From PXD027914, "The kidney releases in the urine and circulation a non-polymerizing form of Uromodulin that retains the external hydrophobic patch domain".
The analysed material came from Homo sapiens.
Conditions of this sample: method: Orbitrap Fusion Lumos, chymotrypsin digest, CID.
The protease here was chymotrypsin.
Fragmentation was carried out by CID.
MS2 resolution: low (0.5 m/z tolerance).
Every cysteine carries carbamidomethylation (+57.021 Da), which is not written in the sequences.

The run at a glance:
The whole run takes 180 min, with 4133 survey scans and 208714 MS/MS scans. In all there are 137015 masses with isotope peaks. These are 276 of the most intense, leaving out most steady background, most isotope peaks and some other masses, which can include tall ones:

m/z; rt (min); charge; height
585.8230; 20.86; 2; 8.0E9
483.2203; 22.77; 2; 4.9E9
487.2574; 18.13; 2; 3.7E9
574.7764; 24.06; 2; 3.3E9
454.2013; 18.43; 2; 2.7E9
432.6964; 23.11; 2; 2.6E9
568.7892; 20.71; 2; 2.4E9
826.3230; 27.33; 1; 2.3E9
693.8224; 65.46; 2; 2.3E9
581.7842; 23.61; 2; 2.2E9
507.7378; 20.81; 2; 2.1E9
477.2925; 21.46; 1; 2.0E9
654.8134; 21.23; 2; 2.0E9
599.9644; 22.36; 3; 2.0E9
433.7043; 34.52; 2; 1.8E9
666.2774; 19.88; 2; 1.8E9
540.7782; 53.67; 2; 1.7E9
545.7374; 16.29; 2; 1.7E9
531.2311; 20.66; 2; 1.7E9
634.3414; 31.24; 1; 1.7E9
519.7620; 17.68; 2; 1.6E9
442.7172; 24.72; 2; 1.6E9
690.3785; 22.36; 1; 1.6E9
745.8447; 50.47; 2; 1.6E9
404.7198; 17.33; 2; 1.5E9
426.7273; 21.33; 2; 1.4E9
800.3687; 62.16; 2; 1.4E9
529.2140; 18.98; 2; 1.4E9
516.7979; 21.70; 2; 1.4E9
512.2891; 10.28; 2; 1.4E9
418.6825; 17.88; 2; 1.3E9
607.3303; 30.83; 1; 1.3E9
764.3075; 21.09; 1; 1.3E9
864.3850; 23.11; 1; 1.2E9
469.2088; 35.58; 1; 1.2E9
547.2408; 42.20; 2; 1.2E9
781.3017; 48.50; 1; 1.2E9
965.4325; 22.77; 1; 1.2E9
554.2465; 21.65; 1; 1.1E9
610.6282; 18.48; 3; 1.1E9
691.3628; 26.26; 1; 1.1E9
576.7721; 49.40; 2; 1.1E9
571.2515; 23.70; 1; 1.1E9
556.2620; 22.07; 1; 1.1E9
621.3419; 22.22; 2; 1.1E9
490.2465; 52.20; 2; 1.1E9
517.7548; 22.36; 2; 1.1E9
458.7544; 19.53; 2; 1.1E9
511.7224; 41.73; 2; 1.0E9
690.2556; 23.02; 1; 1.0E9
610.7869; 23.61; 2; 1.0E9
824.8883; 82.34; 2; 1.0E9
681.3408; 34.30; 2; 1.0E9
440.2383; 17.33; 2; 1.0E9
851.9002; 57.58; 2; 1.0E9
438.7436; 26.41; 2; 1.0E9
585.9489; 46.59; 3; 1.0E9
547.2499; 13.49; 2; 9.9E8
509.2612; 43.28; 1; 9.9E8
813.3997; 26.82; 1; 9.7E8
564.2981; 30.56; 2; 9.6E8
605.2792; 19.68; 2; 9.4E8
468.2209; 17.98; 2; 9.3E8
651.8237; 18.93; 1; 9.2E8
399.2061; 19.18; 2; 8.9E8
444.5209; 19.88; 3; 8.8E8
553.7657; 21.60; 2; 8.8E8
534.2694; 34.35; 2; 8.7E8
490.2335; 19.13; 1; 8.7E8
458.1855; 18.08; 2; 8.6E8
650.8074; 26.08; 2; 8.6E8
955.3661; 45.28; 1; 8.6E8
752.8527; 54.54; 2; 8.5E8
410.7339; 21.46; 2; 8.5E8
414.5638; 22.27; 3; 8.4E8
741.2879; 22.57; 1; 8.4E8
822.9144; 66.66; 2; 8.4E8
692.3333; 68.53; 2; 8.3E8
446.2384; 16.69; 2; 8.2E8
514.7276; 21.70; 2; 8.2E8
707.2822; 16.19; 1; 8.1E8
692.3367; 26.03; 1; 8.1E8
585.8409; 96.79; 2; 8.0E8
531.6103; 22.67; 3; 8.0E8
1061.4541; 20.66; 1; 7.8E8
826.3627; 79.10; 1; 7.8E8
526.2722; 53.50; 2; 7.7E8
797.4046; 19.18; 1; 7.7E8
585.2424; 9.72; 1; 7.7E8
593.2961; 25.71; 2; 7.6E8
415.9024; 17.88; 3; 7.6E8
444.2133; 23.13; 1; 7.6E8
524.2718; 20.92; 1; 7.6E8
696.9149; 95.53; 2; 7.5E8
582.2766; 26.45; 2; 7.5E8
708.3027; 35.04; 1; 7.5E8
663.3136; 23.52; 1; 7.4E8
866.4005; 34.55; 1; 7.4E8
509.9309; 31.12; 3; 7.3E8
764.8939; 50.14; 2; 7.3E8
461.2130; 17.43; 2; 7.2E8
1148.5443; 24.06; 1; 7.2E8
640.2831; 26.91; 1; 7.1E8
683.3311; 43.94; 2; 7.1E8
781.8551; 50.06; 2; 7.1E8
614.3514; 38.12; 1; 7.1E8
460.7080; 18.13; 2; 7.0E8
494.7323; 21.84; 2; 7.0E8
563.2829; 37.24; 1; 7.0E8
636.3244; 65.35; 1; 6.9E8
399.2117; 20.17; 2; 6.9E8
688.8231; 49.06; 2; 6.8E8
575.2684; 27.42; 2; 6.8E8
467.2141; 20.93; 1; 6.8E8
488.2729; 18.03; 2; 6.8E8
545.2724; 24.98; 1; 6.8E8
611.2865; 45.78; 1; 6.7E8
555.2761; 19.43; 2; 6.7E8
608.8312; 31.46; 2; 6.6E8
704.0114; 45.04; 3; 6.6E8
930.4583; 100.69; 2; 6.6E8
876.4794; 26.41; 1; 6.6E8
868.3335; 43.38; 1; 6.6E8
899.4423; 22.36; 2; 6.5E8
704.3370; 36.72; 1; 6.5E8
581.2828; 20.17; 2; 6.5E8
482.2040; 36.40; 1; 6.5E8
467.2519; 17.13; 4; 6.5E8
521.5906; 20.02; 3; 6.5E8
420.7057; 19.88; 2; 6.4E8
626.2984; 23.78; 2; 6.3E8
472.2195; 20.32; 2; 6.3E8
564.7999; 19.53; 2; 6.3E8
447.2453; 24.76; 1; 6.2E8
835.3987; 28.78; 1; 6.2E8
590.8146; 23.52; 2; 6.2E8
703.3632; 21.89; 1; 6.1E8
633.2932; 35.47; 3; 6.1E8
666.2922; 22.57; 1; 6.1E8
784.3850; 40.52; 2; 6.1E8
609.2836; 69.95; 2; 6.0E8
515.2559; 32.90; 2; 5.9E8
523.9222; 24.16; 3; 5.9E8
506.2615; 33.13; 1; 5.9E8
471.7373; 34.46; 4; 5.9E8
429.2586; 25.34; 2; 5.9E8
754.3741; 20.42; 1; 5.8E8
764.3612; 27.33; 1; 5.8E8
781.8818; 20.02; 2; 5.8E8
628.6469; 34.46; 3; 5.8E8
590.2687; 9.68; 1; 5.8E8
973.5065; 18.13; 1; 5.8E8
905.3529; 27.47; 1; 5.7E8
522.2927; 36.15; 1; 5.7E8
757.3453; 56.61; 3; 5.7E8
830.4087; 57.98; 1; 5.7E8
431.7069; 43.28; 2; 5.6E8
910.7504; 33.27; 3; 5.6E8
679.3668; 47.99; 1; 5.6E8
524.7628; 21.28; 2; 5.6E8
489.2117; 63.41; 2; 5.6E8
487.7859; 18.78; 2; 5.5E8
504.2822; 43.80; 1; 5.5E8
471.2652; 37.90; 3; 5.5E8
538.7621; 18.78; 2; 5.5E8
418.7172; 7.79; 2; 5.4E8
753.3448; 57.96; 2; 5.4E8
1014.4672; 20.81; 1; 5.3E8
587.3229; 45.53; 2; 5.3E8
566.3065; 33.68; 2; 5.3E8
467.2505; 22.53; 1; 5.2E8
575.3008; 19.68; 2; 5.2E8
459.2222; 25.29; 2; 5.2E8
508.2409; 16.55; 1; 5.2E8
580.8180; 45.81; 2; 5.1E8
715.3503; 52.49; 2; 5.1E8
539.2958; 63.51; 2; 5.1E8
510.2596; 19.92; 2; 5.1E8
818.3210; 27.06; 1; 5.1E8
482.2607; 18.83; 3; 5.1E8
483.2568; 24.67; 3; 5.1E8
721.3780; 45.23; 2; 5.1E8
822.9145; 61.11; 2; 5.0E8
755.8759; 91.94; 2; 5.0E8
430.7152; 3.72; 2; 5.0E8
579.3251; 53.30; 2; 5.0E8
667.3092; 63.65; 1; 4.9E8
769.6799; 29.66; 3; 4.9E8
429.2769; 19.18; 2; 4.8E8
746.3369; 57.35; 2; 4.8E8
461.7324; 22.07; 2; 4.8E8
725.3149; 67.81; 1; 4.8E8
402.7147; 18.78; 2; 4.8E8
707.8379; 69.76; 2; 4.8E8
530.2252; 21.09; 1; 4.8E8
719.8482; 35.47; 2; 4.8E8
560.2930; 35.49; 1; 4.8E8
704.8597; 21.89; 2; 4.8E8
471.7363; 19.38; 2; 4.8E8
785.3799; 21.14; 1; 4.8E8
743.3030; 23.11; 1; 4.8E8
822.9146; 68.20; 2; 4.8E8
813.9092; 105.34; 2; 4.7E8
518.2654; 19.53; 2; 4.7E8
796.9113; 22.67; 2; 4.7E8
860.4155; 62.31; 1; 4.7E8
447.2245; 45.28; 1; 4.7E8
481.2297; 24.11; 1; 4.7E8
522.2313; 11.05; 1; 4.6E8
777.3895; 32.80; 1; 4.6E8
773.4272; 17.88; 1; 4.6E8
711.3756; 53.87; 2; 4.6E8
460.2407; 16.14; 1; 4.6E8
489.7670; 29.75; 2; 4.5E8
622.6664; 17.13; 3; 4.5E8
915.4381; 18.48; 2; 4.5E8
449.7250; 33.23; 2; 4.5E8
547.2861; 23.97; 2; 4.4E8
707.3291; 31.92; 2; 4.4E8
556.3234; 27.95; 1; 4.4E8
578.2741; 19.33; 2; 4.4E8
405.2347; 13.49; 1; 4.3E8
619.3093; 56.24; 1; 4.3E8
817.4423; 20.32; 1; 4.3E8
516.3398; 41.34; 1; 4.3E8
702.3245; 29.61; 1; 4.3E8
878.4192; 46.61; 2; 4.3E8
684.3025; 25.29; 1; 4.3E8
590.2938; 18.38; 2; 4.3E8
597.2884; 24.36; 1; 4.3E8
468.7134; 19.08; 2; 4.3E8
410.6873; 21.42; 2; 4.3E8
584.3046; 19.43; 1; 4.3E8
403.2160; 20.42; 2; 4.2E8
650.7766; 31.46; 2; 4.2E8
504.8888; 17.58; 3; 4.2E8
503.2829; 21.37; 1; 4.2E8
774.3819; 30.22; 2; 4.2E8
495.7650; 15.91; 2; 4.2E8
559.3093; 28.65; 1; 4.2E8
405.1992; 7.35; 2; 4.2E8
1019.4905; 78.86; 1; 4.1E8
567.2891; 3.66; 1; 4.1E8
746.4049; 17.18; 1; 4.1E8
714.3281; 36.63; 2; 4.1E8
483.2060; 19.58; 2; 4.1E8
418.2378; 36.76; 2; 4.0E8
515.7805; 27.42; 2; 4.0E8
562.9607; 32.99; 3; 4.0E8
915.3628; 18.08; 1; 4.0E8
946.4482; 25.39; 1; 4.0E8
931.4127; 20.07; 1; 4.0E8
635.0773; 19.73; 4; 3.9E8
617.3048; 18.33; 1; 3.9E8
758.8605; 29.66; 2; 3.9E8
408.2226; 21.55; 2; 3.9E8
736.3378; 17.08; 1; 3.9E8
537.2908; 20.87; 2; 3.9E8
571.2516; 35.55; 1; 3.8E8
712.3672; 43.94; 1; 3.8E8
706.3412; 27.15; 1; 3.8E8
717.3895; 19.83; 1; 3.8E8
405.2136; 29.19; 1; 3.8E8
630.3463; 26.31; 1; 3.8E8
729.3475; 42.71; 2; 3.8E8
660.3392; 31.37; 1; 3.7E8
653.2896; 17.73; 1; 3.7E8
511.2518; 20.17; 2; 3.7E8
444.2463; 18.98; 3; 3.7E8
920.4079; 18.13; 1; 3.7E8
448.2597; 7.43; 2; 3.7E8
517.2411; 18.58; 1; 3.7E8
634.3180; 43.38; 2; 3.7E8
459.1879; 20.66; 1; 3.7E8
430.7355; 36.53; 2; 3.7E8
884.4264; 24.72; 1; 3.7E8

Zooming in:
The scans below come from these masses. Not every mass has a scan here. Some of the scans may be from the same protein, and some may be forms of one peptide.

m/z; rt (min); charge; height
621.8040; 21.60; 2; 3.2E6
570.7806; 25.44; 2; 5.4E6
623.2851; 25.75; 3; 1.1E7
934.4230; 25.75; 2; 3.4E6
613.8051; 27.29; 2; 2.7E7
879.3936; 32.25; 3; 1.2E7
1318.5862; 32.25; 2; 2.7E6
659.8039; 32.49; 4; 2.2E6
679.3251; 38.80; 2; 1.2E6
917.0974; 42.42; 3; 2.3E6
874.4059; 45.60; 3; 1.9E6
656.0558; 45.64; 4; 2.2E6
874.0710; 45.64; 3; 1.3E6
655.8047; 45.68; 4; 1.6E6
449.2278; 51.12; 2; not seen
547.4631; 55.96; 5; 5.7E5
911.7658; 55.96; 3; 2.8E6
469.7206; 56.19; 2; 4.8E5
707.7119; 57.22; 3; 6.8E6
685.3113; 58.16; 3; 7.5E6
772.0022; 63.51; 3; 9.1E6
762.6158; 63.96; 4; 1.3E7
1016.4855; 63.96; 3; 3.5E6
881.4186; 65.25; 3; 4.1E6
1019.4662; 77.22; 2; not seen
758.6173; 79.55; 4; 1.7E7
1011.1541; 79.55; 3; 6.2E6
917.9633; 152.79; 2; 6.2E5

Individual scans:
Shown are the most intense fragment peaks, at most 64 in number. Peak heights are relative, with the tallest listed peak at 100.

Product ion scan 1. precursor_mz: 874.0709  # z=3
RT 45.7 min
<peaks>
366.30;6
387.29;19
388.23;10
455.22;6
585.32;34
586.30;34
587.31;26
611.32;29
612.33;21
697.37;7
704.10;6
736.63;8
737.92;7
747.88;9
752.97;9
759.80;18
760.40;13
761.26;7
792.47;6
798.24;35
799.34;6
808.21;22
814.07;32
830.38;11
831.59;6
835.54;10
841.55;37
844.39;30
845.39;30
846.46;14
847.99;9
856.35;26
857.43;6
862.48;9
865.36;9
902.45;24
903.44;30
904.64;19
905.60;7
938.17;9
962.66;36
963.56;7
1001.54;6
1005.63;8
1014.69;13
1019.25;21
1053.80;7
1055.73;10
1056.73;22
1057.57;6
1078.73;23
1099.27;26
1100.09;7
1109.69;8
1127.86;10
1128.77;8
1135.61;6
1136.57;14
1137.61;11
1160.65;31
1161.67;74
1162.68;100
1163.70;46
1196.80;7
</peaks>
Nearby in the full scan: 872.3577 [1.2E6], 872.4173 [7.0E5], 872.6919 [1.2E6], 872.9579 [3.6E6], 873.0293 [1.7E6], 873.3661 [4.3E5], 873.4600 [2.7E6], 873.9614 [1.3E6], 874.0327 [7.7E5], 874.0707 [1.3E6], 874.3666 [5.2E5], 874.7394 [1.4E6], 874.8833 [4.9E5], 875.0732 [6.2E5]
Fragment ions: 366.30 (b3), 697.37 (y5), 747.88 (y13^2), 798.24 (y20^3), 814.07 (b21^3), 865.36 (y7-H2O), 962.66 (b17^2), 1005.63 (y17-H2O^2), 1014.69 (y17^2), 1019.25 (b18^2), 1078.73 (y18^2), 1099.27 (b19^2), 1127.86 (y19^2), 1196.80 (y20^2)
Possible peptides:
* VEHVKEECDRLGPGMADICKNY, 90%

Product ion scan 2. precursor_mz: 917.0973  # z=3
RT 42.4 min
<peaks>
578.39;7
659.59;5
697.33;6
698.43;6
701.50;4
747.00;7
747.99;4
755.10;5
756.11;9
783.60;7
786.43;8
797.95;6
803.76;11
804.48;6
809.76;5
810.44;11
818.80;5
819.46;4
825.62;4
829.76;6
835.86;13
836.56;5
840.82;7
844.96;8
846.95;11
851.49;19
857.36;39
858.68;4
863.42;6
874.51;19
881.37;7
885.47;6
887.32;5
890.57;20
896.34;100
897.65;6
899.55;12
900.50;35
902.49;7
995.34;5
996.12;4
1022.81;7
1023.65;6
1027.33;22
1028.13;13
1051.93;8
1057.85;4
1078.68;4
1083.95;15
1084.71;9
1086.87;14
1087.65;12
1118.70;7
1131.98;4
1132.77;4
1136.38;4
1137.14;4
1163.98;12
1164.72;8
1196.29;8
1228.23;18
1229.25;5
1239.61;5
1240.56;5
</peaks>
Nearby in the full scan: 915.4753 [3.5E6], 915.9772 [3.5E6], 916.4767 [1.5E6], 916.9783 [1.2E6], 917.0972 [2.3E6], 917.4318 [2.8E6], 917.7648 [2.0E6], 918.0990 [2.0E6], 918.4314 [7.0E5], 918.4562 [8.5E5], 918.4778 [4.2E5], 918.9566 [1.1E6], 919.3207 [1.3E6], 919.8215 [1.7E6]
Compared with scan 1, the neutral mass is about 129.08 Da heavier. Shared peaks include scan 1's y5. Moved by the same mass, divided by the ion's charge: that scan's b17^2 to 1027.33 (b18^2 here), b18^2 to 1083.95 (b19^2 here), b19^2 to 1163.98 (b20^2 here).
Fragment ions: 578.39 (b5), 697.33 (y5), 698.43 (b11^2), 756.11 (y13^2), 803.76 (y20^3), 851.49 (b15-H2O^2), 1027.33 (b18^2), 1083.95 (b19^2), 1086.87 (y18^2), 1163.98 (b20^2), 1239.61 (b10), 1240.56 (b10 13C)
Possible peptides:
* LVEHVKEECDRLGPGM[Oxidation]ADICKNY, 95%
* LVEHVKEECDRLGP[Oxidation]GMADICKNY, 5%
The doubt is over which residue is modified.

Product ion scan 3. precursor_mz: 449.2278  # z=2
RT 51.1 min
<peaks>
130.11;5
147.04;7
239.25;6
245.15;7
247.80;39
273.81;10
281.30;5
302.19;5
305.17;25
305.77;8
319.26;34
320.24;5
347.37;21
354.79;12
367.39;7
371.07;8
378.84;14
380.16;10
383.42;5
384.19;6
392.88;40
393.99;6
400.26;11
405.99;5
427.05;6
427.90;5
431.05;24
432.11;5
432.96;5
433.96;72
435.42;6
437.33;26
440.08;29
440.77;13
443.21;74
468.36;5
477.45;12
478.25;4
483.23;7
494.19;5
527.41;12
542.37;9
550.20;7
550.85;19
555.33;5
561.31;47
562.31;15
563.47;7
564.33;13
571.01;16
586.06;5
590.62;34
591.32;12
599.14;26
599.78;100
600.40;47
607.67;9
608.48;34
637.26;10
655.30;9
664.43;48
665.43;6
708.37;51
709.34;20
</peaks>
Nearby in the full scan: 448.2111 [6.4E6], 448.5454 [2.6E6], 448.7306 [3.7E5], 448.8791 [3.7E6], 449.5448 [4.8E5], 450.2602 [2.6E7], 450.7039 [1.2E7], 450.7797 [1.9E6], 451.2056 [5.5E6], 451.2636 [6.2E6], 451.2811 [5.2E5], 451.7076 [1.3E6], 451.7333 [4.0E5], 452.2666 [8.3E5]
Fragment ions: -
Possible peptides: no confident match

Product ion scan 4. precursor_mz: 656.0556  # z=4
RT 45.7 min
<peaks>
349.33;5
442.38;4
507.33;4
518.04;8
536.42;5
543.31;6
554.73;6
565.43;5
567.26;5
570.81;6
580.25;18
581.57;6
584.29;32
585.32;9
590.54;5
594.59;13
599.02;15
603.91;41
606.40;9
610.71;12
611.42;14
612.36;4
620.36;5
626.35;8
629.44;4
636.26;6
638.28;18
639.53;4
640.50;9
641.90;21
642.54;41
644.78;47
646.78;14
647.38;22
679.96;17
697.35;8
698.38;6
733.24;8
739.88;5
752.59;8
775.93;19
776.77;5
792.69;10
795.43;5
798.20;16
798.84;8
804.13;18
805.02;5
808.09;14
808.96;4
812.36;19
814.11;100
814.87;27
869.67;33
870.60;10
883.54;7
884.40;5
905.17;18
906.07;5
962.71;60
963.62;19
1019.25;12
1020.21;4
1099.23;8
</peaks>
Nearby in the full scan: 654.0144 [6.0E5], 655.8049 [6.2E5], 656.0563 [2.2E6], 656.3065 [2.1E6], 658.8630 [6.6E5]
Fragment ions: 442.38 (y7^2), 567.26 (y4-NH3), 580.25 (b15^3), 584.29 (y4), 585.32 (y4 13C), 603.91 (b16^3), 641.90 (b10^2), 679.96 (b18^3), 697.35 (y5), 733.24 (b19^3), 798.20 (y20^3), 804.13 (b14^2), 812.36 (y6), 814.11 (b21^3), 869.67 (b15^2), 883.54 (y7), 884.40 (y7 13C), 905.17 (b16^2), 962.71 (b17^2), 1019.25 (b18^2), 1099.23 (b19^2)
Possible peptides:
* VEHVKEECDRLGPGMADICKNY as its M+1 isotope, 99%

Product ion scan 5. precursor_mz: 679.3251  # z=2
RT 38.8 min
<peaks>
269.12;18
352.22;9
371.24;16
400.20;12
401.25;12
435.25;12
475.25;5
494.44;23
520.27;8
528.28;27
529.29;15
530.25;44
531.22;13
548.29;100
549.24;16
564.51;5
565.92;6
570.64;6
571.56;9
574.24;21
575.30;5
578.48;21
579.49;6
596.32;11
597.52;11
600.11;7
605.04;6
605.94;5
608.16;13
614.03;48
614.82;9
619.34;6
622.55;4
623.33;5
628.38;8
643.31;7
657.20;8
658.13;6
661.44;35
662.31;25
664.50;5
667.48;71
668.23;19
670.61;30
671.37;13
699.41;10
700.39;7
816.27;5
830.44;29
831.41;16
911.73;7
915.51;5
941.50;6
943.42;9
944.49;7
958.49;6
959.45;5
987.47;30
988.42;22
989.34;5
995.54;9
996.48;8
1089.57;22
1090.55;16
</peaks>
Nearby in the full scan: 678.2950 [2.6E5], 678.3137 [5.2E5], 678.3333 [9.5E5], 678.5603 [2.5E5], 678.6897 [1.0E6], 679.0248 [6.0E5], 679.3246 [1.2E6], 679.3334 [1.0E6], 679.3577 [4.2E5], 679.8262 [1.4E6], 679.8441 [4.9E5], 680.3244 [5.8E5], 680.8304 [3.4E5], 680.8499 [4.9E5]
Fragment ions: 269.12 (b2), 400.20 (b3), 528.28 (b4), 578.48 (b9^2), 608.16 (b5-NH3), 614.03 (y10^2 or b10^2), 670.61 (prec-H2O^2), 830.44 (y7), 831.41 (y7 13C), 941.50 (y8-NH3), 958.49 (y8), 995.54 (b8), 1089.57 (y9), 1090.55 (y9 13C)
Possible peptides:
* MHMQPKEICAL, 99%

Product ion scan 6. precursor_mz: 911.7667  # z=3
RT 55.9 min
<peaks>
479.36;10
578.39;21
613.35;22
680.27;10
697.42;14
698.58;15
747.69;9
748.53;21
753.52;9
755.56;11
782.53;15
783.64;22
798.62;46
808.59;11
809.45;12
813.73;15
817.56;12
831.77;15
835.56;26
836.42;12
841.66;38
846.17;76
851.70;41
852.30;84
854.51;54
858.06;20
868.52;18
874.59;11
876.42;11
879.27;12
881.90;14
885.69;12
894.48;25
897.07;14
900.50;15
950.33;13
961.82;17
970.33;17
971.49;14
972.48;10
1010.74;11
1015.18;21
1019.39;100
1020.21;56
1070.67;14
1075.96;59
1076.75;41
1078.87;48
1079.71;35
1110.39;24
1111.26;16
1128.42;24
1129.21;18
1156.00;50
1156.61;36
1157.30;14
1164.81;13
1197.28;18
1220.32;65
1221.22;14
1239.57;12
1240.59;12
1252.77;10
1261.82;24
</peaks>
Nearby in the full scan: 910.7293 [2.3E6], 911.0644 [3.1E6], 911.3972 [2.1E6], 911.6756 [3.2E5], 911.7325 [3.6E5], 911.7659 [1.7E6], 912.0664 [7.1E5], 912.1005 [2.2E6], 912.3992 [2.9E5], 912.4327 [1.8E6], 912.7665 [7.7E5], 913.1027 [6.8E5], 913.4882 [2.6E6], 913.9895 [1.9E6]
Relative to scan 2, this peptide measures about 15.99 Da lighter. The peaks in common include that scan's b5, b10, b11^2 and y5. Moved by the same mass, divided by the ion's charge: scan 2's b18^2 to 1019.39, b19^2 to 1075.96, b20^2 to 1156.00, y18^2 to 1078.87.
Fragment ions: 479.36 (b4), 578.39 (b5), 613.35 (y11^2), 697.42 (y5), 698.58 (b11^2), 783.64 (b13^2), 835.56 (b7), 836.42 (b7 13C), 851.70 (b22^3 or b15-H2O^2), 885.69 (y15^2), 961.82 (b17^2), 1019.39 (b18^2), 1075.96 (b19^2), 1078.87 (y18^2), 1156.00 (b20^2), 1239.57 (b10), 1240.59 (b10 13C)
Possible peptides:
* LVEHVKEECDRLGPGMADICKNY, 99%

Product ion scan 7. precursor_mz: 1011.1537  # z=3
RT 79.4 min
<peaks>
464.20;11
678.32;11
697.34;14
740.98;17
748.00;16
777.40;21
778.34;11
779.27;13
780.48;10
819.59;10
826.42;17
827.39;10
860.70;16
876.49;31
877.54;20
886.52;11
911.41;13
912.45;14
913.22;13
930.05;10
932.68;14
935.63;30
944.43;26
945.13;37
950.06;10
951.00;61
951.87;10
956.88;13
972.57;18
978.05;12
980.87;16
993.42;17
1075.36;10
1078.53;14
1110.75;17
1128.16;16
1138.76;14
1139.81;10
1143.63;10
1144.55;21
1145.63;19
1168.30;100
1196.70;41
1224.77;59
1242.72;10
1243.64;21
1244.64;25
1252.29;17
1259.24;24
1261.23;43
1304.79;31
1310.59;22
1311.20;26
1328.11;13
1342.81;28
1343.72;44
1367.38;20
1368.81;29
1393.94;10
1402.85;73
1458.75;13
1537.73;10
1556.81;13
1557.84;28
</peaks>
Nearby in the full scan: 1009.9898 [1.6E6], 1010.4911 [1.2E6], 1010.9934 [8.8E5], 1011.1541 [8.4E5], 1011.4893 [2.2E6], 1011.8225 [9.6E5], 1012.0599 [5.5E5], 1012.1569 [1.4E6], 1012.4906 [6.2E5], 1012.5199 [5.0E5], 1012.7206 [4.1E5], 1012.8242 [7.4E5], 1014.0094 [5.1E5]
Against scan 6, the neutral mass is about 298.16 Da heavier. The peaks in common include scan 6's y5 and y18^2. Shifted by that mass, divided by the ion's charge: scan 6's b4 to 777.40 (b7 here), b5 to 876.49 (b8 here), b10 to 1537.73 (b13 here), b13^2 to 932.68 (b16^2 here), b17^2 to 1110.75 (b20^2 here).
Fragment ions: 697.34 (y5), 740.98 (b20^3), 748.00 (y13^2), 777.40 (b7), 778.34 (b7 13C), 779.27 (b21^3), 876.49 (b8), 877.54 (b8 13C), 932.68 (b16^2), 935.63 (y24^3), 950.06 (y16^2), 951.00 (b25^3), 980.87 (b17^2), 1075.36 (b19^2), 1078.53 (y18^2), 1110.75 (b20^2), 1128.16 (y19^2), 1168.30 (b21^2 or y10), 1196.70 (y20^2), 1224.77 (b22^2), 1244.64 (b11-H2O), 1261.23 (y21^2), 1304.79 (b23^2), 1310.59 (y22^2), 1367.38 (y23^2), 1368.81 (b24^2), 1402.85 (y24^2), 1537.73 (b13)
Possible peptides:
* VQALVEHVKEECDRLGPGMADICKNY, 99%

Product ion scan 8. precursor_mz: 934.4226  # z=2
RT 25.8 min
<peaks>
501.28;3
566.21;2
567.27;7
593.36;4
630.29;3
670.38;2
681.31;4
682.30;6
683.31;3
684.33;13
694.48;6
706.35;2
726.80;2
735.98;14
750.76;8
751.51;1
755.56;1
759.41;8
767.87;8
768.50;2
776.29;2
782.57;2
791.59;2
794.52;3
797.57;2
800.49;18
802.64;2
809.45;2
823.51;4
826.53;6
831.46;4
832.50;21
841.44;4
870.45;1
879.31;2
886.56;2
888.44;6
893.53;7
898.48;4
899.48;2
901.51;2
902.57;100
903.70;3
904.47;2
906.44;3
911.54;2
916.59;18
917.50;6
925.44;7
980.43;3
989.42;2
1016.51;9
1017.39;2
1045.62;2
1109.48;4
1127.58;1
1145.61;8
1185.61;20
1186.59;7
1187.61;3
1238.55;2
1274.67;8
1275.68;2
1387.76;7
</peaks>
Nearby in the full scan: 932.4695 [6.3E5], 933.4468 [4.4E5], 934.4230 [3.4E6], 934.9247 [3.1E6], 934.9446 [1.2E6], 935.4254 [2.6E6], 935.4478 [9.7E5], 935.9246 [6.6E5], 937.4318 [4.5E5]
Fragment ions: 501.28 (b4), 630.29 (b5), 684.33 (y10^2), 706.35 (y5-NH3), 759.41 (b6), 826.53 (y12^2), 832.50 (b13^2), 870.45 (b7-H2O), 888.44 (b7), 925.44 (prec-H2O^2), 980.43 (y7), 1016.51 (b8), 1017.39 (b8 13C), 1109.48 (y8), 1127.58 (b9-H2O), 1145.61 (b9), 1238.55 (y9), 1274.67 (b10), 1275.68 (b10 13C), 1387.76 (b11)
Possible peptides:
* SERKEEEKEELM[Oxidation]EW, 99%

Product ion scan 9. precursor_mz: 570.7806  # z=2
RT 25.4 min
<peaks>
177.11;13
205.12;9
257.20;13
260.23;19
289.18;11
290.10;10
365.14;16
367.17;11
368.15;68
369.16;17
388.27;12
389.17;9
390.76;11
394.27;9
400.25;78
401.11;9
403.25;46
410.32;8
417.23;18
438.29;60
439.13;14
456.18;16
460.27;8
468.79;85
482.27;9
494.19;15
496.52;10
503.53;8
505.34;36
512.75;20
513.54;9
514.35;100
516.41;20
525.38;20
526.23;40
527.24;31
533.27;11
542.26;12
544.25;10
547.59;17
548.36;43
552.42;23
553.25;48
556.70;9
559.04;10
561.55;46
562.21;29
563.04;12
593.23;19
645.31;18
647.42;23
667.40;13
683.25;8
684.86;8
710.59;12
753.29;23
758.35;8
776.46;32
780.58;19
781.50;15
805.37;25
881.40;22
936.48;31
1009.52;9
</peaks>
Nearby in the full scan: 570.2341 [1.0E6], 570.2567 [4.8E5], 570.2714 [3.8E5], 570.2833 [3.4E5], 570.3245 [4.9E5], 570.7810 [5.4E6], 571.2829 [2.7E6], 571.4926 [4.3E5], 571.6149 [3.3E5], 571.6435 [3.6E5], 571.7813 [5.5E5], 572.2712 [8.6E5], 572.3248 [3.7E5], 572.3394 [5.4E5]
Fragment ions: 177.11 (a2), 205.12 (b2), 260.23 (y2), 365.14 (b3), 388.27 (y3), 468.79 (y7^2), 494.19 (b4), 505.34 (b8^2), 542.26 (y8^2), 548.36 (y4), 561.55 (prec-H2O^2), 593.23 (b5), 647.42 (y5), 753.29 (b6), 776.46 (y6), 881.40 (b7), 936.48 (y7), 1009.52 (b8)
Possible peptides:
* GFCEVCKKL, 99%

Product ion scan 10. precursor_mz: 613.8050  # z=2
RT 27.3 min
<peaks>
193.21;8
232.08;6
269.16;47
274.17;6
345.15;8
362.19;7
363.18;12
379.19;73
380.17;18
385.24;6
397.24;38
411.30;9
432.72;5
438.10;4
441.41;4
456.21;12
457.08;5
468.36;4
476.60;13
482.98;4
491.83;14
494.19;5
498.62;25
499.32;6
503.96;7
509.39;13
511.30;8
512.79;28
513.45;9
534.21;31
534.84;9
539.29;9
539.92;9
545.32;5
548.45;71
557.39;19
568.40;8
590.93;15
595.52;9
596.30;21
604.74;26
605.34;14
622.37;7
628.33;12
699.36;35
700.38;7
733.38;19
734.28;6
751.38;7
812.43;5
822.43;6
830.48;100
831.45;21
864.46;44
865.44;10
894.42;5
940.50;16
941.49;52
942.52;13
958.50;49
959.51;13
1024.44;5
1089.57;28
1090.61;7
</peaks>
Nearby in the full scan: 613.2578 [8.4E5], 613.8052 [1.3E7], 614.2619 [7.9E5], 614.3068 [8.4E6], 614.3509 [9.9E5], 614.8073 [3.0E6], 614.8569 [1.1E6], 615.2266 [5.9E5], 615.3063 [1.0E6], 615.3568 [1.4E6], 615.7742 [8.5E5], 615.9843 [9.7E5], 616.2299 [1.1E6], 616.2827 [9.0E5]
Relative to scan 5, the neutral mass is about 131.04 Da lighter. Recurring here: scan 5's y7, y8 and y9. Moved by the same mass, divided by the ion's charge: scan 5's b3 to 269.16 (b2 here), b4 to 397.24 (b3 here), b8 to 864.46 (b7 here), b9^2 to 512.79 (b8^2 here).
Fragment ions: 269.16 (b2), 345.15 (y3-H2O), 363.18 (y3), 379.19 (b3-H2O), 397.24 (b3), 432.72 (b7^2), 494.19 (b4), 512.79 (b8^2), 545.32 (y9^2), 548.45 (b9^2), 604.74 (prec-H2O^2), 622.37 (b5), 733.38 (y6), 751.38 (b6), 812.43 (y7-H2O), 830.48 (y7), 831.45 (y7 13C), 864.46 (b7), 865.44 (b7 13C), 940.50 (y8-H2O), 941.49 (y8-NH3), 942.52 (y8-NH3 13C), 958.50 (y8), 959.51 (y8 13C), 1024.44 (b8), 1089.57 (y9), 1090.61 (y9 13C)
Possible peptides:
* HMQPKEICAL, 99%

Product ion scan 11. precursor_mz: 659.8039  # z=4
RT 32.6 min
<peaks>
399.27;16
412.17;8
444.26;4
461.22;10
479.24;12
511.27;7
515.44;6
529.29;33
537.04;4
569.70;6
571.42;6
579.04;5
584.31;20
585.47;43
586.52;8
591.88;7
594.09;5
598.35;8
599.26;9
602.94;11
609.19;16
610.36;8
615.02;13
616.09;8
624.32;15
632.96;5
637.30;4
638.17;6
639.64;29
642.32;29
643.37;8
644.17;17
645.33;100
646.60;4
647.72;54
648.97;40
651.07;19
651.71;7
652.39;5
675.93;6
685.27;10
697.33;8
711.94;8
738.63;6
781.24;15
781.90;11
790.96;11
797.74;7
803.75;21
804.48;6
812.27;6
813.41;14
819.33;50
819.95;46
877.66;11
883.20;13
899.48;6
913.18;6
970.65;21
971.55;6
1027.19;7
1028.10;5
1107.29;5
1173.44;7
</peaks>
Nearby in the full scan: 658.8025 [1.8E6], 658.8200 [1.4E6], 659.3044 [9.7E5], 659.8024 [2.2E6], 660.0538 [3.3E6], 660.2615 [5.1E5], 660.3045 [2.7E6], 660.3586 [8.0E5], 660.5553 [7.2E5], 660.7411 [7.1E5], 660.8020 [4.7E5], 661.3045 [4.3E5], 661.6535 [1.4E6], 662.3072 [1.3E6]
Relative to scan 1, this peptide measures about 16.00 Da heavier. Shared peaks include that scan's y5. Shifted by that mass, divided by the ion's charge: that scan's b17^2 to 970.65, b18^2 to 1027.19, b19^2 to 1107.29, b21^3 to 819.33.
Fragment ions: 584.31 (y4), 585.47 (b15^3), 609.19 (b16^3), 647.72 (b17^3), 685.27 (b18^3), 697.33 (y5), 781.24 (b20^3), 803.75 (b14^2 or y20^3), 812.27 (y6), 813.41 (y14^2), 819.33 (b21^3), 877.66 (b15^2), 883.20 (y7), 913.18 (b16^2), 970.65 (b17^2), 1027.19 (b18^2), 1107.29 (b19^2)
Possible peptides:
* VEHVKEECDRLGPGM[Oxidation]ADICKNY, 90%

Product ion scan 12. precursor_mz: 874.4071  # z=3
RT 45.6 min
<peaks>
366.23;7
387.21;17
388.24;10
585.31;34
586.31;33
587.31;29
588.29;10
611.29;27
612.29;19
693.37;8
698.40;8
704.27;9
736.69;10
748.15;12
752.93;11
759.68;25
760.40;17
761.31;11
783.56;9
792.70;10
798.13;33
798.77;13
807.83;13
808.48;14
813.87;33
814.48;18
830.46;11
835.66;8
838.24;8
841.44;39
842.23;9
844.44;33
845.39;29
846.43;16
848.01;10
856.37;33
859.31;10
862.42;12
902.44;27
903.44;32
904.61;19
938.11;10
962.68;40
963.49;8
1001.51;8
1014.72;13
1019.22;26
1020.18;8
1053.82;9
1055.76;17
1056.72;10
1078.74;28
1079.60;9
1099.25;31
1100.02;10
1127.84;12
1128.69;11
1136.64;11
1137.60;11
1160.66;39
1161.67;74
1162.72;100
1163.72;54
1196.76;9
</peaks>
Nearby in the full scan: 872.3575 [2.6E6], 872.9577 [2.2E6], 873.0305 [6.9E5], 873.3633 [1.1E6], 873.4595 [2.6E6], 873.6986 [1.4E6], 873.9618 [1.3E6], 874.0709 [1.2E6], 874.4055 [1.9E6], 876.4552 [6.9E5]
Fragment ions: 366.23 (b3), 698.40 (b11^2), 704.27 (b6-H2O), 748.15 (y13^2), 798.13 (y20^3), 813.87 (b21^3), 841.44 (y21^3), 962.68 (b17^2), 1014.72 (y17^2), 1019.22 (b18^2), 1078.74 (y18^2), 1099.25 (b19^2), 1196.76 (y20^2)
Possible peptides:
* VEHVKEECDRLGPGMADICKNY as its M+1 isotope, 95%

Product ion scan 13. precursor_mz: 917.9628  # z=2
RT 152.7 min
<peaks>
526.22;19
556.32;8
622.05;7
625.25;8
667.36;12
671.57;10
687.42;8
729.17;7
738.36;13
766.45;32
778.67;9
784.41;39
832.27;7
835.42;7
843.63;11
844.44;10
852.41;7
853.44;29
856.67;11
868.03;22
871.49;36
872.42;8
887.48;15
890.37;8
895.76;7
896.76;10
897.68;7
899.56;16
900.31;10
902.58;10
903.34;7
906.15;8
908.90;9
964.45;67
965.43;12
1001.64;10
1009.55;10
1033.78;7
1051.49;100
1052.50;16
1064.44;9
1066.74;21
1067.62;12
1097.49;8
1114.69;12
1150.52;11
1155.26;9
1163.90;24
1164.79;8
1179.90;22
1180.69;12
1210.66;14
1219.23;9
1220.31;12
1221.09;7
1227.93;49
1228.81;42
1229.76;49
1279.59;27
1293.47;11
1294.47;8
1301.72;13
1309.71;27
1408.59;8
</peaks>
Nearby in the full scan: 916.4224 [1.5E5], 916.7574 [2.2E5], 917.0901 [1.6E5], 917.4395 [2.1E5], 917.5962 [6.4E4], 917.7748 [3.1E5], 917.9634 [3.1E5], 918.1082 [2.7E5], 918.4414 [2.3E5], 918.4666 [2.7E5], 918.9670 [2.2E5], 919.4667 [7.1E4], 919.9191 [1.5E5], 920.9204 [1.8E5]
Fragment ions: 526.22 (y4), 556.32 (b5), 625.25 (y5), 667.36 (b6-H2O), 738.36 (y6), 766.45 (b7-H2O), 784.41 (b7), 853.44 (b8-H2O), 871.49 (b8), 872.42 (b8 13C), 908.90 (prec-H2O^2), 964.45 (y8), 965.43 (y8 13C), 1051.49 (y9), 1052.50 (y9 13C), 1097.49 (b10), 1150.52 (y10), 1210.66 (b11), 1279.59 (y11), 1309.71 (b12), 1408.59 (y12)
Possible peptides:
* SILLEEVSPELVCSM[Oxidation]L, 99%

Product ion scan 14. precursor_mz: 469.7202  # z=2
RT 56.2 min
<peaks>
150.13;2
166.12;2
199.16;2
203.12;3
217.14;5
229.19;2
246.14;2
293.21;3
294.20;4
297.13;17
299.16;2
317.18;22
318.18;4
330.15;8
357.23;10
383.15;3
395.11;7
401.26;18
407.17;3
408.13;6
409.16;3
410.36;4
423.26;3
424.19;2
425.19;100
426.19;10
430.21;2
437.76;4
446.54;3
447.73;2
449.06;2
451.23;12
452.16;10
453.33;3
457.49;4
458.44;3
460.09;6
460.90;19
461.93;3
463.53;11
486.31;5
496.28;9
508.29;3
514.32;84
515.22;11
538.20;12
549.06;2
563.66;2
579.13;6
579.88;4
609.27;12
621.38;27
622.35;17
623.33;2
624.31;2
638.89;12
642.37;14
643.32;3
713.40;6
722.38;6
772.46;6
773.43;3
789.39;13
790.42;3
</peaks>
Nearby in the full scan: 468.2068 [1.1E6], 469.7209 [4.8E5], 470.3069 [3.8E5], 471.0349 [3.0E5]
Fragment ions: 150.13 (y1), 199.16 (b2-H2O), 217.14 (b2), 297.13 (y2), 330.15 (b3), 383.15 (b4-H2O), 401.26 (b4), 407.17 (y3-H2O), 408.13 (y3-NH3), 425.19 (y3), 426.19 (y3 13C), 460.90 (prec-H2O^2), 486.31 (a5), 496.28 (b5-H2O), 514.32 (b5), 515.22 (b5 13C), 538.20 (y4), 609.27 (y5), 642.37 (b6), 643.32 (b6 13C), 722.38 (y6), 772.46 (b7-NH3), 773.43 (b7-NH3 13C), 789.39 (b7), 790.42 (b7 13C)
Possible peptides:
* SEIAIQM[Oxidation]M, 90%
* SEIAIQMM[Oxidation], 10%
The doubt is over which residue is modified.

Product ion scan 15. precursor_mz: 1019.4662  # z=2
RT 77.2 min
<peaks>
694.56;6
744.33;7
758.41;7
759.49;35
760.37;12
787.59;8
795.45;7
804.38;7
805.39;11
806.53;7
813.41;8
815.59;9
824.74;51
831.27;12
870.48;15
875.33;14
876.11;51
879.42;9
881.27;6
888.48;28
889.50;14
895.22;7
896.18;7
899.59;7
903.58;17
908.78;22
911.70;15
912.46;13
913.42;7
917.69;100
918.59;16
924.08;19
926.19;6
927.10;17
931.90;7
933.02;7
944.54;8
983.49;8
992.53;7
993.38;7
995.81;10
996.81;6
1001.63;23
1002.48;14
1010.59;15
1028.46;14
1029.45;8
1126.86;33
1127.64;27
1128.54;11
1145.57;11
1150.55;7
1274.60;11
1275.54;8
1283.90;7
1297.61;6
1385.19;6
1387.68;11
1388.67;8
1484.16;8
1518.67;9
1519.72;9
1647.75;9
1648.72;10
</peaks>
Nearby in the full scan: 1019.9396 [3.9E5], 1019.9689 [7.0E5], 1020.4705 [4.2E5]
Relative to scan 8, the neutral mass is about 170.09 Da heavier. Recurring here: scan 8's b6, b7, b9, b10 and b11. Moved by the same mass, divided by the ion's charge: scan 8's b13^2 to 917.69 (b14^2 here), y7 to 1150.55 (y8 here), y12^2 to 911.70 (y13^2 here).
Fragment ions: 759.49 (b6), 760.37 (b6 13C), 824.74 (b13^2 or y12-H2O^2), 870.48 (b7-H2O), 888.48 (b7), 889.50 (b7 13C), 911.70 (y13^2), 917.69 (b14^2), 1010.59 (prec-H2O^2), 1145.57 (b9), 1150.55 (y8), 1274.60 (b10), 1275.54 (b10 13C), 1387.68 (b11), 1388.67 (b11 13C), 1518.67 (b12), 1519.72 (b12 13C), 1647.75 (b13), 1648.72 (y12-NH3)
Possible peptides:
* SERKEEEKEELMEWW, 99%

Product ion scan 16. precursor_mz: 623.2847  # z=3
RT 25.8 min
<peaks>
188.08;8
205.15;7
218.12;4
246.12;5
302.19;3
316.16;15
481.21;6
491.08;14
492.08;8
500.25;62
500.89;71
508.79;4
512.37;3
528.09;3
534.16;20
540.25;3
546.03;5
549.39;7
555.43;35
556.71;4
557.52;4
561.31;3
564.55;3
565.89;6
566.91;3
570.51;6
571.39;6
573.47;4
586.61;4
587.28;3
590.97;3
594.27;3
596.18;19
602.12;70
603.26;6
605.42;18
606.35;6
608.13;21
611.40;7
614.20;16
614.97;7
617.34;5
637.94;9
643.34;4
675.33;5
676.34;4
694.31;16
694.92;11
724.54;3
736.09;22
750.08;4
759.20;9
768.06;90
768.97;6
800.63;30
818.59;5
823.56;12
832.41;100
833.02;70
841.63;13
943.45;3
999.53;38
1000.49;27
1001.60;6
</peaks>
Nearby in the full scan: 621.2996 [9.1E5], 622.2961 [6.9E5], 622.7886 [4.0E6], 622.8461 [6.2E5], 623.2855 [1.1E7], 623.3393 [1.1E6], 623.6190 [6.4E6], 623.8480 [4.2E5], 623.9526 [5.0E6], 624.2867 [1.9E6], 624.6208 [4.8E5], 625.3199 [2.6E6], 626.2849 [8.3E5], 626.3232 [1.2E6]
Fragment ions: 205.15 (y1), 316.16 (y2-H2O or b5^2), 481.21 (y3), 491.08 (y7^2), 508.79 (b8^2), 555.43 (y8^2), 573.47 (b9^2), 594.27 (y4), 637.94 (b10^2), 694.31 (b11^2), 759.20 (b6 or b12-H2O^2), 768.06 (b12^2), 823.56 (b13-H2O^2), 832.41 (b13^2)
Possible peptides:
* SERKEEEKEELM[Oxidation]EW, 99%

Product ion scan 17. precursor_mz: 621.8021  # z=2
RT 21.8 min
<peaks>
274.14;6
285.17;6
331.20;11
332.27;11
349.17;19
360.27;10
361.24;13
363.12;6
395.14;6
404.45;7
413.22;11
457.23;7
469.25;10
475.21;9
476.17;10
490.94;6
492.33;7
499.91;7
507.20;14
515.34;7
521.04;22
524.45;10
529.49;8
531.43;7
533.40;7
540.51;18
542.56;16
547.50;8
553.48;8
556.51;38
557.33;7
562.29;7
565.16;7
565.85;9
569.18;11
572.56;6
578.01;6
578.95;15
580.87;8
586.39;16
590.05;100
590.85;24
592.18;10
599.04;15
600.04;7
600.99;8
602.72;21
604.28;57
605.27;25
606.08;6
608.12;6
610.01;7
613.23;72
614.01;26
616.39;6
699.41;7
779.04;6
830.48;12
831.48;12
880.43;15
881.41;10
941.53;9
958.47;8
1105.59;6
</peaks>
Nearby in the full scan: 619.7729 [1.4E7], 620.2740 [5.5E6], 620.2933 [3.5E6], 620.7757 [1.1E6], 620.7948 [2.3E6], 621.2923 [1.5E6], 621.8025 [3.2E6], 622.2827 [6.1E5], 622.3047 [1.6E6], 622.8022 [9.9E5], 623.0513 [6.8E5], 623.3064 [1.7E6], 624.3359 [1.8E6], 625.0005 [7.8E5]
Relative to scan 10, the neutral mass is about 15.99 Da heavier. The peaks in common include scan 10's y3, y7 and y8. Moved by the same mass, divided by the ion's charge: scan 10's b2 to 285.17, b3 to 413.22, b7 to 880.43, b9^2 to 556.51, y9 to 1105.59.
Fragment ions: 285.17 (b2), 363.12 (y3), 395.14 (b3-H2O), 413.22 (b3), 476.17 (y4), 492.33 (b4-H2O), 553.48 (y9^2), 556.51 (b9^2), 613.23 (prec-H2O^2), 830.48 (y7), 880.43 (b7), 881.41 (b7 13C), 941.53 (y8-NH3), 958.47 (y8), 1105.59 (y9)
Possible peptides:
* HM[Oxidation]QPKEICAL, 99%

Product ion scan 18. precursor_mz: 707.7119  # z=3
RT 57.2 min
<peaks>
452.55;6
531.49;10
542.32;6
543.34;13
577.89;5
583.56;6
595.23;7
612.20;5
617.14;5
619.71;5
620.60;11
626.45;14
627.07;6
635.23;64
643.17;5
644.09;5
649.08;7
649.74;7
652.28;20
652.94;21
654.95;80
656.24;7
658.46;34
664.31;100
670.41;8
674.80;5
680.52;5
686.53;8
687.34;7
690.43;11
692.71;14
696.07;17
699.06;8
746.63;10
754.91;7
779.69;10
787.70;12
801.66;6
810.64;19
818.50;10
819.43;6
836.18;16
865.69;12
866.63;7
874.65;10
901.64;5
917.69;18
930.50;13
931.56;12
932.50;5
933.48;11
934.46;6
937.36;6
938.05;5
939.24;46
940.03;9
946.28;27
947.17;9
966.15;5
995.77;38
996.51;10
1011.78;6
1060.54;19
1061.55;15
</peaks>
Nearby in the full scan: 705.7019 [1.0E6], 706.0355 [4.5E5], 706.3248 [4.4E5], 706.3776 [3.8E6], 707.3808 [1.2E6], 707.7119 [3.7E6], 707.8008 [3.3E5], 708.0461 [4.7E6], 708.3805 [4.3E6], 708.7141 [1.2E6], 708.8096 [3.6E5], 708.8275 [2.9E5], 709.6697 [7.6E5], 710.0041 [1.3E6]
Fragment ions: 531.49 (y9^2), 652.28 (b11^2 or y11^2), 664.31 (b17^3), 696.07 (b12^2), 746.63 (b13^2), 787.70 (y13^2), 810.64 (b14^2), 818.50 (y7 or b7), 865.69 (b15-H2O^2), 874.65 (b15^2), 901.64 (y15^2), 933.48 (y8), 934.46 (y8 13C), 939.24 (b16^2), 995.77 (b17^2), 1011.78 (y17^2), 1060.54 (b9)
Possible peptides:
* VGYLDRNLEKN[Deamidated]STKQEIL, 55%
* VGYLDRN[Deamidated]LEKNSTKQEIL, 35%
The doubt is over which residue is modified.

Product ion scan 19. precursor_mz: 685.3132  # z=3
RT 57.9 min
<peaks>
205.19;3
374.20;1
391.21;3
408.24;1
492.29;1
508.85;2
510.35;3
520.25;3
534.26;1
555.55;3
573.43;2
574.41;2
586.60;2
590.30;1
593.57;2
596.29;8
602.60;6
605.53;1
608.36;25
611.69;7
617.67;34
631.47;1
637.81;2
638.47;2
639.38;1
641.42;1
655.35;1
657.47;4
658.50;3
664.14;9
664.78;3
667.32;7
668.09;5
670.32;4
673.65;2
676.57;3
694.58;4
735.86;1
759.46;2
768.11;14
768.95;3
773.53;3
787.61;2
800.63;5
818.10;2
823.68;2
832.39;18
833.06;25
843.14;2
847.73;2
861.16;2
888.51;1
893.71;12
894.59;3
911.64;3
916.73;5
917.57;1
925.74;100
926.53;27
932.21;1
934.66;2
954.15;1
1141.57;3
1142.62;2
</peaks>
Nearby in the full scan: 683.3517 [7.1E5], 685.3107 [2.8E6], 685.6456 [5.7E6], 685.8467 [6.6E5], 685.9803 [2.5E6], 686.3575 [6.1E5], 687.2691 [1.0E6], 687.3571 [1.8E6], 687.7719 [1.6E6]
Relative to scan 16, this peptide measures about 186.09 Da heavier. Recurring here: scan 16's b10^2, b11^2, b12^2 and y1. Shifted by that mass, divided by the ion's charge: scan 16's b13^2 to 925.74 (b14^2 here), y3 to 667.32 (y4 here).
Fragment ions: 205.19 (y1), 391.21 (y2), 520.25 (y3), 617.67 (b14^3), 637.81 (b10^2), 667.32 (y4), 694.58 (b11^2), 768.11 (b12^2), 832.39 (b13^2 or y12-H2O^2), 925.74 (b14^2)
Possible peptides:
* SERKEEEKEELM[Oxidation]EWW, 99%

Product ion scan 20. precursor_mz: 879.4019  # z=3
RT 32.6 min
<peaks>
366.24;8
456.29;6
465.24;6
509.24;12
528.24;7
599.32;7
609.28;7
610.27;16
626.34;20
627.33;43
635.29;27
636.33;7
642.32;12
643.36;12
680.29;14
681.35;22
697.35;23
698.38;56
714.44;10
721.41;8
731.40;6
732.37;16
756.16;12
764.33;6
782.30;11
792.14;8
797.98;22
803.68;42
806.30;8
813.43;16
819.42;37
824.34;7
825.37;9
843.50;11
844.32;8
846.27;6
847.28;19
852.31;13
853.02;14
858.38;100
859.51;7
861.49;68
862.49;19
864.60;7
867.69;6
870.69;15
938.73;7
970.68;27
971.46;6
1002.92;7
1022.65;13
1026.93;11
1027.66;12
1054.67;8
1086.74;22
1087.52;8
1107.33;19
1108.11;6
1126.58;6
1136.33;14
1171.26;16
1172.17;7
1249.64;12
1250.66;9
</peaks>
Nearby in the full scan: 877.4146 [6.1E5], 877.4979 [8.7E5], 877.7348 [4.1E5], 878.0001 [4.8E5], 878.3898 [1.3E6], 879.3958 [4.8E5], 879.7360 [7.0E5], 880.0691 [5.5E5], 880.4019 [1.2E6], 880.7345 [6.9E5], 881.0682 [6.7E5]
The same neutral mass as scan 11, at another charge and at about the same time. Recurring here: that scan's b17^2, b18^2, b19^2, b21^3, y5 and y14^2.
Fragment ions: 366.24 (b3), 465.24 (b4), 680.29 (y5-NH3), 697.35 (y5), 698.38 (b11^2), 756.16 (y13^2), 803.68 (y20^3 or b14^2), 813.43 (y14^2), 819.42 (b21^3), 970.68 (b17^2), 1022.65 (y17^2), 1026.93 (b18^2), 1086.74 (y18^2), 1107.33 (b19^2), 1126.58 (b9), 1136.33 (y19^2), 1171.26 (b20^2)
Possible peptides:
* VEHVKEECDRLGPGM[Oxidation]ADICKNY, 99%

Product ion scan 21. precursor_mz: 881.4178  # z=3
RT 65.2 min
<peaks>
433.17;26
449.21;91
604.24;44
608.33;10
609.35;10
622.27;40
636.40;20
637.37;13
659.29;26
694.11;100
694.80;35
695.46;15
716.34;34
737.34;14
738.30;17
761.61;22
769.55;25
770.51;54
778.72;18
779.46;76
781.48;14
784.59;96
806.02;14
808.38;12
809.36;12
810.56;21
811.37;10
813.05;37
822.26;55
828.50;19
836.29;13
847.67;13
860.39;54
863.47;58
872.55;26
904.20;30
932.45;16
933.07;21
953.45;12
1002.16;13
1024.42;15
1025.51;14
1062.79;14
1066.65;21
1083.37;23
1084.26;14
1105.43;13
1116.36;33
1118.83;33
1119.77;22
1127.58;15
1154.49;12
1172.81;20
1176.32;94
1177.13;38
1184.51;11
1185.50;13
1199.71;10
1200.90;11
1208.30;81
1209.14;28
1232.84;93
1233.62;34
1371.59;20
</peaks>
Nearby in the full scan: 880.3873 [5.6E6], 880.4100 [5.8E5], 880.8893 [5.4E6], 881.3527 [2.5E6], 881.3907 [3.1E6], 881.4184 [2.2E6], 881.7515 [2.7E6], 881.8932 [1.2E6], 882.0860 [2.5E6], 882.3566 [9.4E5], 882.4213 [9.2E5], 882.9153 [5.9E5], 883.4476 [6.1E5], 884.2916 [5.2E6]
Compared with scan 7, this peptide measures about 389.21 Da lighter. Shared peaks include that scan's b16^2. Moved by the same mass, divided by the ion's charge: scan 7's y20^2 to 1002.16 (y17^2 here), y21^2 to 1066.65 (y18^2 here), y22^2 to 1116.36 (y19^2 here), y23^2 to 1172.81 (y20^2 here), y24^2 to 1208.30 (y21^2 here).
Fragment ions: 622.27 (b16^3 or b6-H2O), 769.55 (b13^2), 779.46 (y7), 784.59 (b21^3), 806.02 (y21^3), 822.26 (b22^3), 836.29 (y8), 847.67 (b14^2), 904.20 (b15^2), 932.45 (b16^2), 1002.16 (y17^2), 1066.65 (y18^2), 1083.37 (b19^2), 1105.43 (y10), 1116.36 (y19^2), 1118.83 (b20^2), 1172.81 (y20^2), 1176.32 (b21^2), 1208.30 (y21^2), 1232.84 (b22^2)
Possible peptides:
* VQALVEHVKEECDRLGPGM[Oxidation]ADIC, 75%
* VQALVEHVKEECDRLGP[Oxidation]GMADIC, 25%
The doubt is over which residue is modified.

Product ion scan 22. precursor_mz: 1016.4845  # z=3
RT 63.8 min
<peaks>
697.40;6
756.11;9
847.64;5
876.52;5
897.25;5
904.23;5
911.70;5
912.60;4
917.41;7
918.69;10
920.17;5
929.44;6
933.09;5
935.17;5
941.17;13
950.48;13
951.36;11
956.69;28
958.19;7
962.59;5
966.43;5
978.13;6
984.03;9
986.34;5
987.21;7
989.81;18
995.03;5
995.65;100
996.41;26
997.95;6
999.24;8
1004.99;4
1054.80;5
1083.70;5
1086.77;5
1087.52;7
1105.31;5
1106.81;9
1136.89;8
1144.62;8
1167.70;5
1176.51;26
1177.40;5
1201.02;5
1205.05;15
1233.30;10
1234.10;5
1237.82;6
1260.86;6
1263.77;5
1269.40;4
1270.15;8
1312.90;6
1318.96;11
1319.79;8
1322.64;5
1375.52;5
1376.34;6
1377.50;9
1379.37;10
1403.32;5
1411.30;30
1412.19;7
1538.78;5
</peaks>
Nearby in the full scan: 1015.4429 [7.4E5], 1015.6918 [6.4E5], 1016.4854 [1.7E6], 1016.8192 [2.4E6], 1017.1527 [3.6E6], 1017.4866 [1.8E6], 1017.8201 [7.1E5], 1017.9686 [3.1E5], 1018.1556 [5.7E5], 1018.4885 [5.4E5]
Against scan 7, this peptide measures about 15.99 Da heavier. Recurring here: that scan's b8 and y5. Shifted by that mass, divided by the ion's charge: that scan's y13^2 to 756.11, y22^2 to 1318.96, y24^3 to 941.17.
Fragment ions: 697.40 (y5), 756.11 (y13^2), 847.64 (b14^2), 876.52 (b8), 941.17 (y24^3), 1087.52 (y9), 1176.51 (b21^2), 1318.96 (y22^2)
Possible peptides:
* VQALVEHVKEECDRLGPGM[Oxidation]ADICKNY, 98%

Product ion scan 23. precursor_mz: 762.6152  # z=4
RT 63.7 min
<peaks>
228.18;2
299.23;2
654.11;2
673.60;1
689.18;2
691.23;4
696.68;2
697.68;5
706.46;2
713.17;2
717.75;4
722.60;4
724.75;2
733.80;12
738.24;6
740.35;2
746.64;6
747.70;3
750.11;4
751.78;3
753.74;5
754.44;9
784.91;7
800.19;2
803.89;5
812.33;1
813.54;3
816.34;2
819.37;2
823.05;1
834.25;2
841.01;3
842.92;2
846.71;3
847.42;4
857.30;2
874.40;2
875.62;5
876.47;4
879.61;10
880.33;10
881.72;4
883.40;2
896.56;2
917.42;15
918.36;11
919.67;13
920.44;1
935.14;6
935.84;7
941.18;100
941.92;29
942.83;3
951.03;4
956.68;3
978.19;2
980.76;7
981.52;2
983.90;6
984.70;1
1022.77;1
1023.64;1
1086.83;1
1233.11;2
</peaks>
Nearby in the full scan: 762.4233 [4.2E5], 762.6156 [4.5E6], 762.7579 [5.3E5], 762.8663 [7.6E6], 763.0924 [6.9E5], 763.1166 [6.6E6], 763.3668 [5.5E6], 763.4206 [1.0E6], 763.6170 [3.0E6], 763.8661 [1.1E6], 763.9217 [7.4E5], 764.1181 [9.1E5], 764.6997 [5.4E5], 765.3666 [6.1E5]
Fragment ions: 813.54 (y14^2), 847.42 (b14^2), 879.61 (y22^3), 917.42 (y23^3), 941.18 (y24^3)
Possible peptides:
* VQALVEHVKEECDRLGPGM[Oxidation]ADICKNY, 98%

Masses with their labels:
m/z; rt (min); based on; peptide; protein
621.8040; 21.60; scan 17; HM[Oxidation]QPKEICAL; PSAP
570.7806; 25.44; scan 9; GFCEVCKKL; PSAP
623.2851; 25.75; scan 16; SERKEEEKEELM[Oxidation]EW; CPE
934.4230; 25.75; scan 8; SERKEEEKEELM[Oxidation]EW; CPE
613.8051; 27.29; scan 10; HMQPKEICAL; PSAP
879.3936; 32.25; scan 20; VEHVKEECDRLGPGM[Oxidation]ADICKNY; PSAP
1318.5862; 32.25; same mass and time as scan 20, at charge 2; VEHVKEECDRLGPGM[Oxidation]ADICKNY; PSAP
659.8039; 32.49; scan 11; VEHVKEECDRLGPGM[Oxidation]ADICKNY; PSAP
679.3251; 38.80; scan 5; MHMQPKEICAL; PSAP
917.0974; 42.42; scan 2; LVEHVKEECDRLGPGM[Oxidation]ADICKNY (site uncertain); PSAP
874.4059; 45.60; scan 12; VEHVKEECDRLGPGMADICKNY as its M+1 isotope; PSAP
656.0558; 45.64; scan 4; VEHVKEECDRLGPGMADICKNY as its M+1 isotope; PSAP
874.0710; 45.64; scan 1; VEHVKEECDRLGPGMADICKNY; PSAP
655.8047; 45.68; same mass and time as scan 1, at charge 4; VEHVKEECDRLGPGMADICKNY; PSAP
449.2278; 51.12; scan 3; not assigned; -
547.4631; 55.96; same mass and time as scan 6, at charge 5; LVEHVKEECDRLGPGMADICKNY; PSAP
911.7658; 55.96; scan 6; LVEHVKEECDRLGPGMADICKNY; PSAP
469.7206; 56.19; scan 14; SEIAIQM[Oxidation]M (site uncertain); PSAP
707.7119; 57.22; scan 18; VGYLDRNLEKN[Deamidated]STKQEIL (site uncertain); PSAP
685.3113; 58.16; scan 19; SERKEEEKEELM[Oxidation]EWW; CPE
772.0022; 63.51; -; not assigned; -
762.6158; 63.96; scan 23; VQALVEHVKEECDRLGPGM[Oxidation]ADICKNY; PSAP
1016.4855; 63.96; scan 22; VQALVEHVKEECDRLGPGM[Oxidation]ADICKNY; PSAP
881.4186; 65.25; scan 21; VQALVEHVKEECDRLGPGM[Oxidation]ADIC (site uncertain); PSAP
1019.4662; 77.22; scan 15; SERKEEEKEELMEWW; CPE
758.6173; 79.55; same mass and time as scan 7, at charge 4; VQALVEHVKEECDRLGPGMADICKNY; PSAP
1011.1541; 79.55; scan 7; VQALVEHVKEECDRLGPGMADICKNY; PSAP
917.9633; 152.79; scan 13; SILLEEVSPELVCSM[Oxidation]L; PSAP

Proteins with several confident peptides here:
- Scans 1, 2, 4, 5, 6, 7, 9, 10, 11, 12, 13, 14, 17, 18, 20, 21, 22 and 23: 10 peptides of Prosaposin (PSAP, P07602). These scans cover residues 219-244, 249-267, 370-385 and 407-433 of its 524 residues.
- Scans 8, 15, 16 and 19: 2 peptides of Carboxypeptidase E (CPE, P16870). These scans cover residues 453-467 of its 476 residues.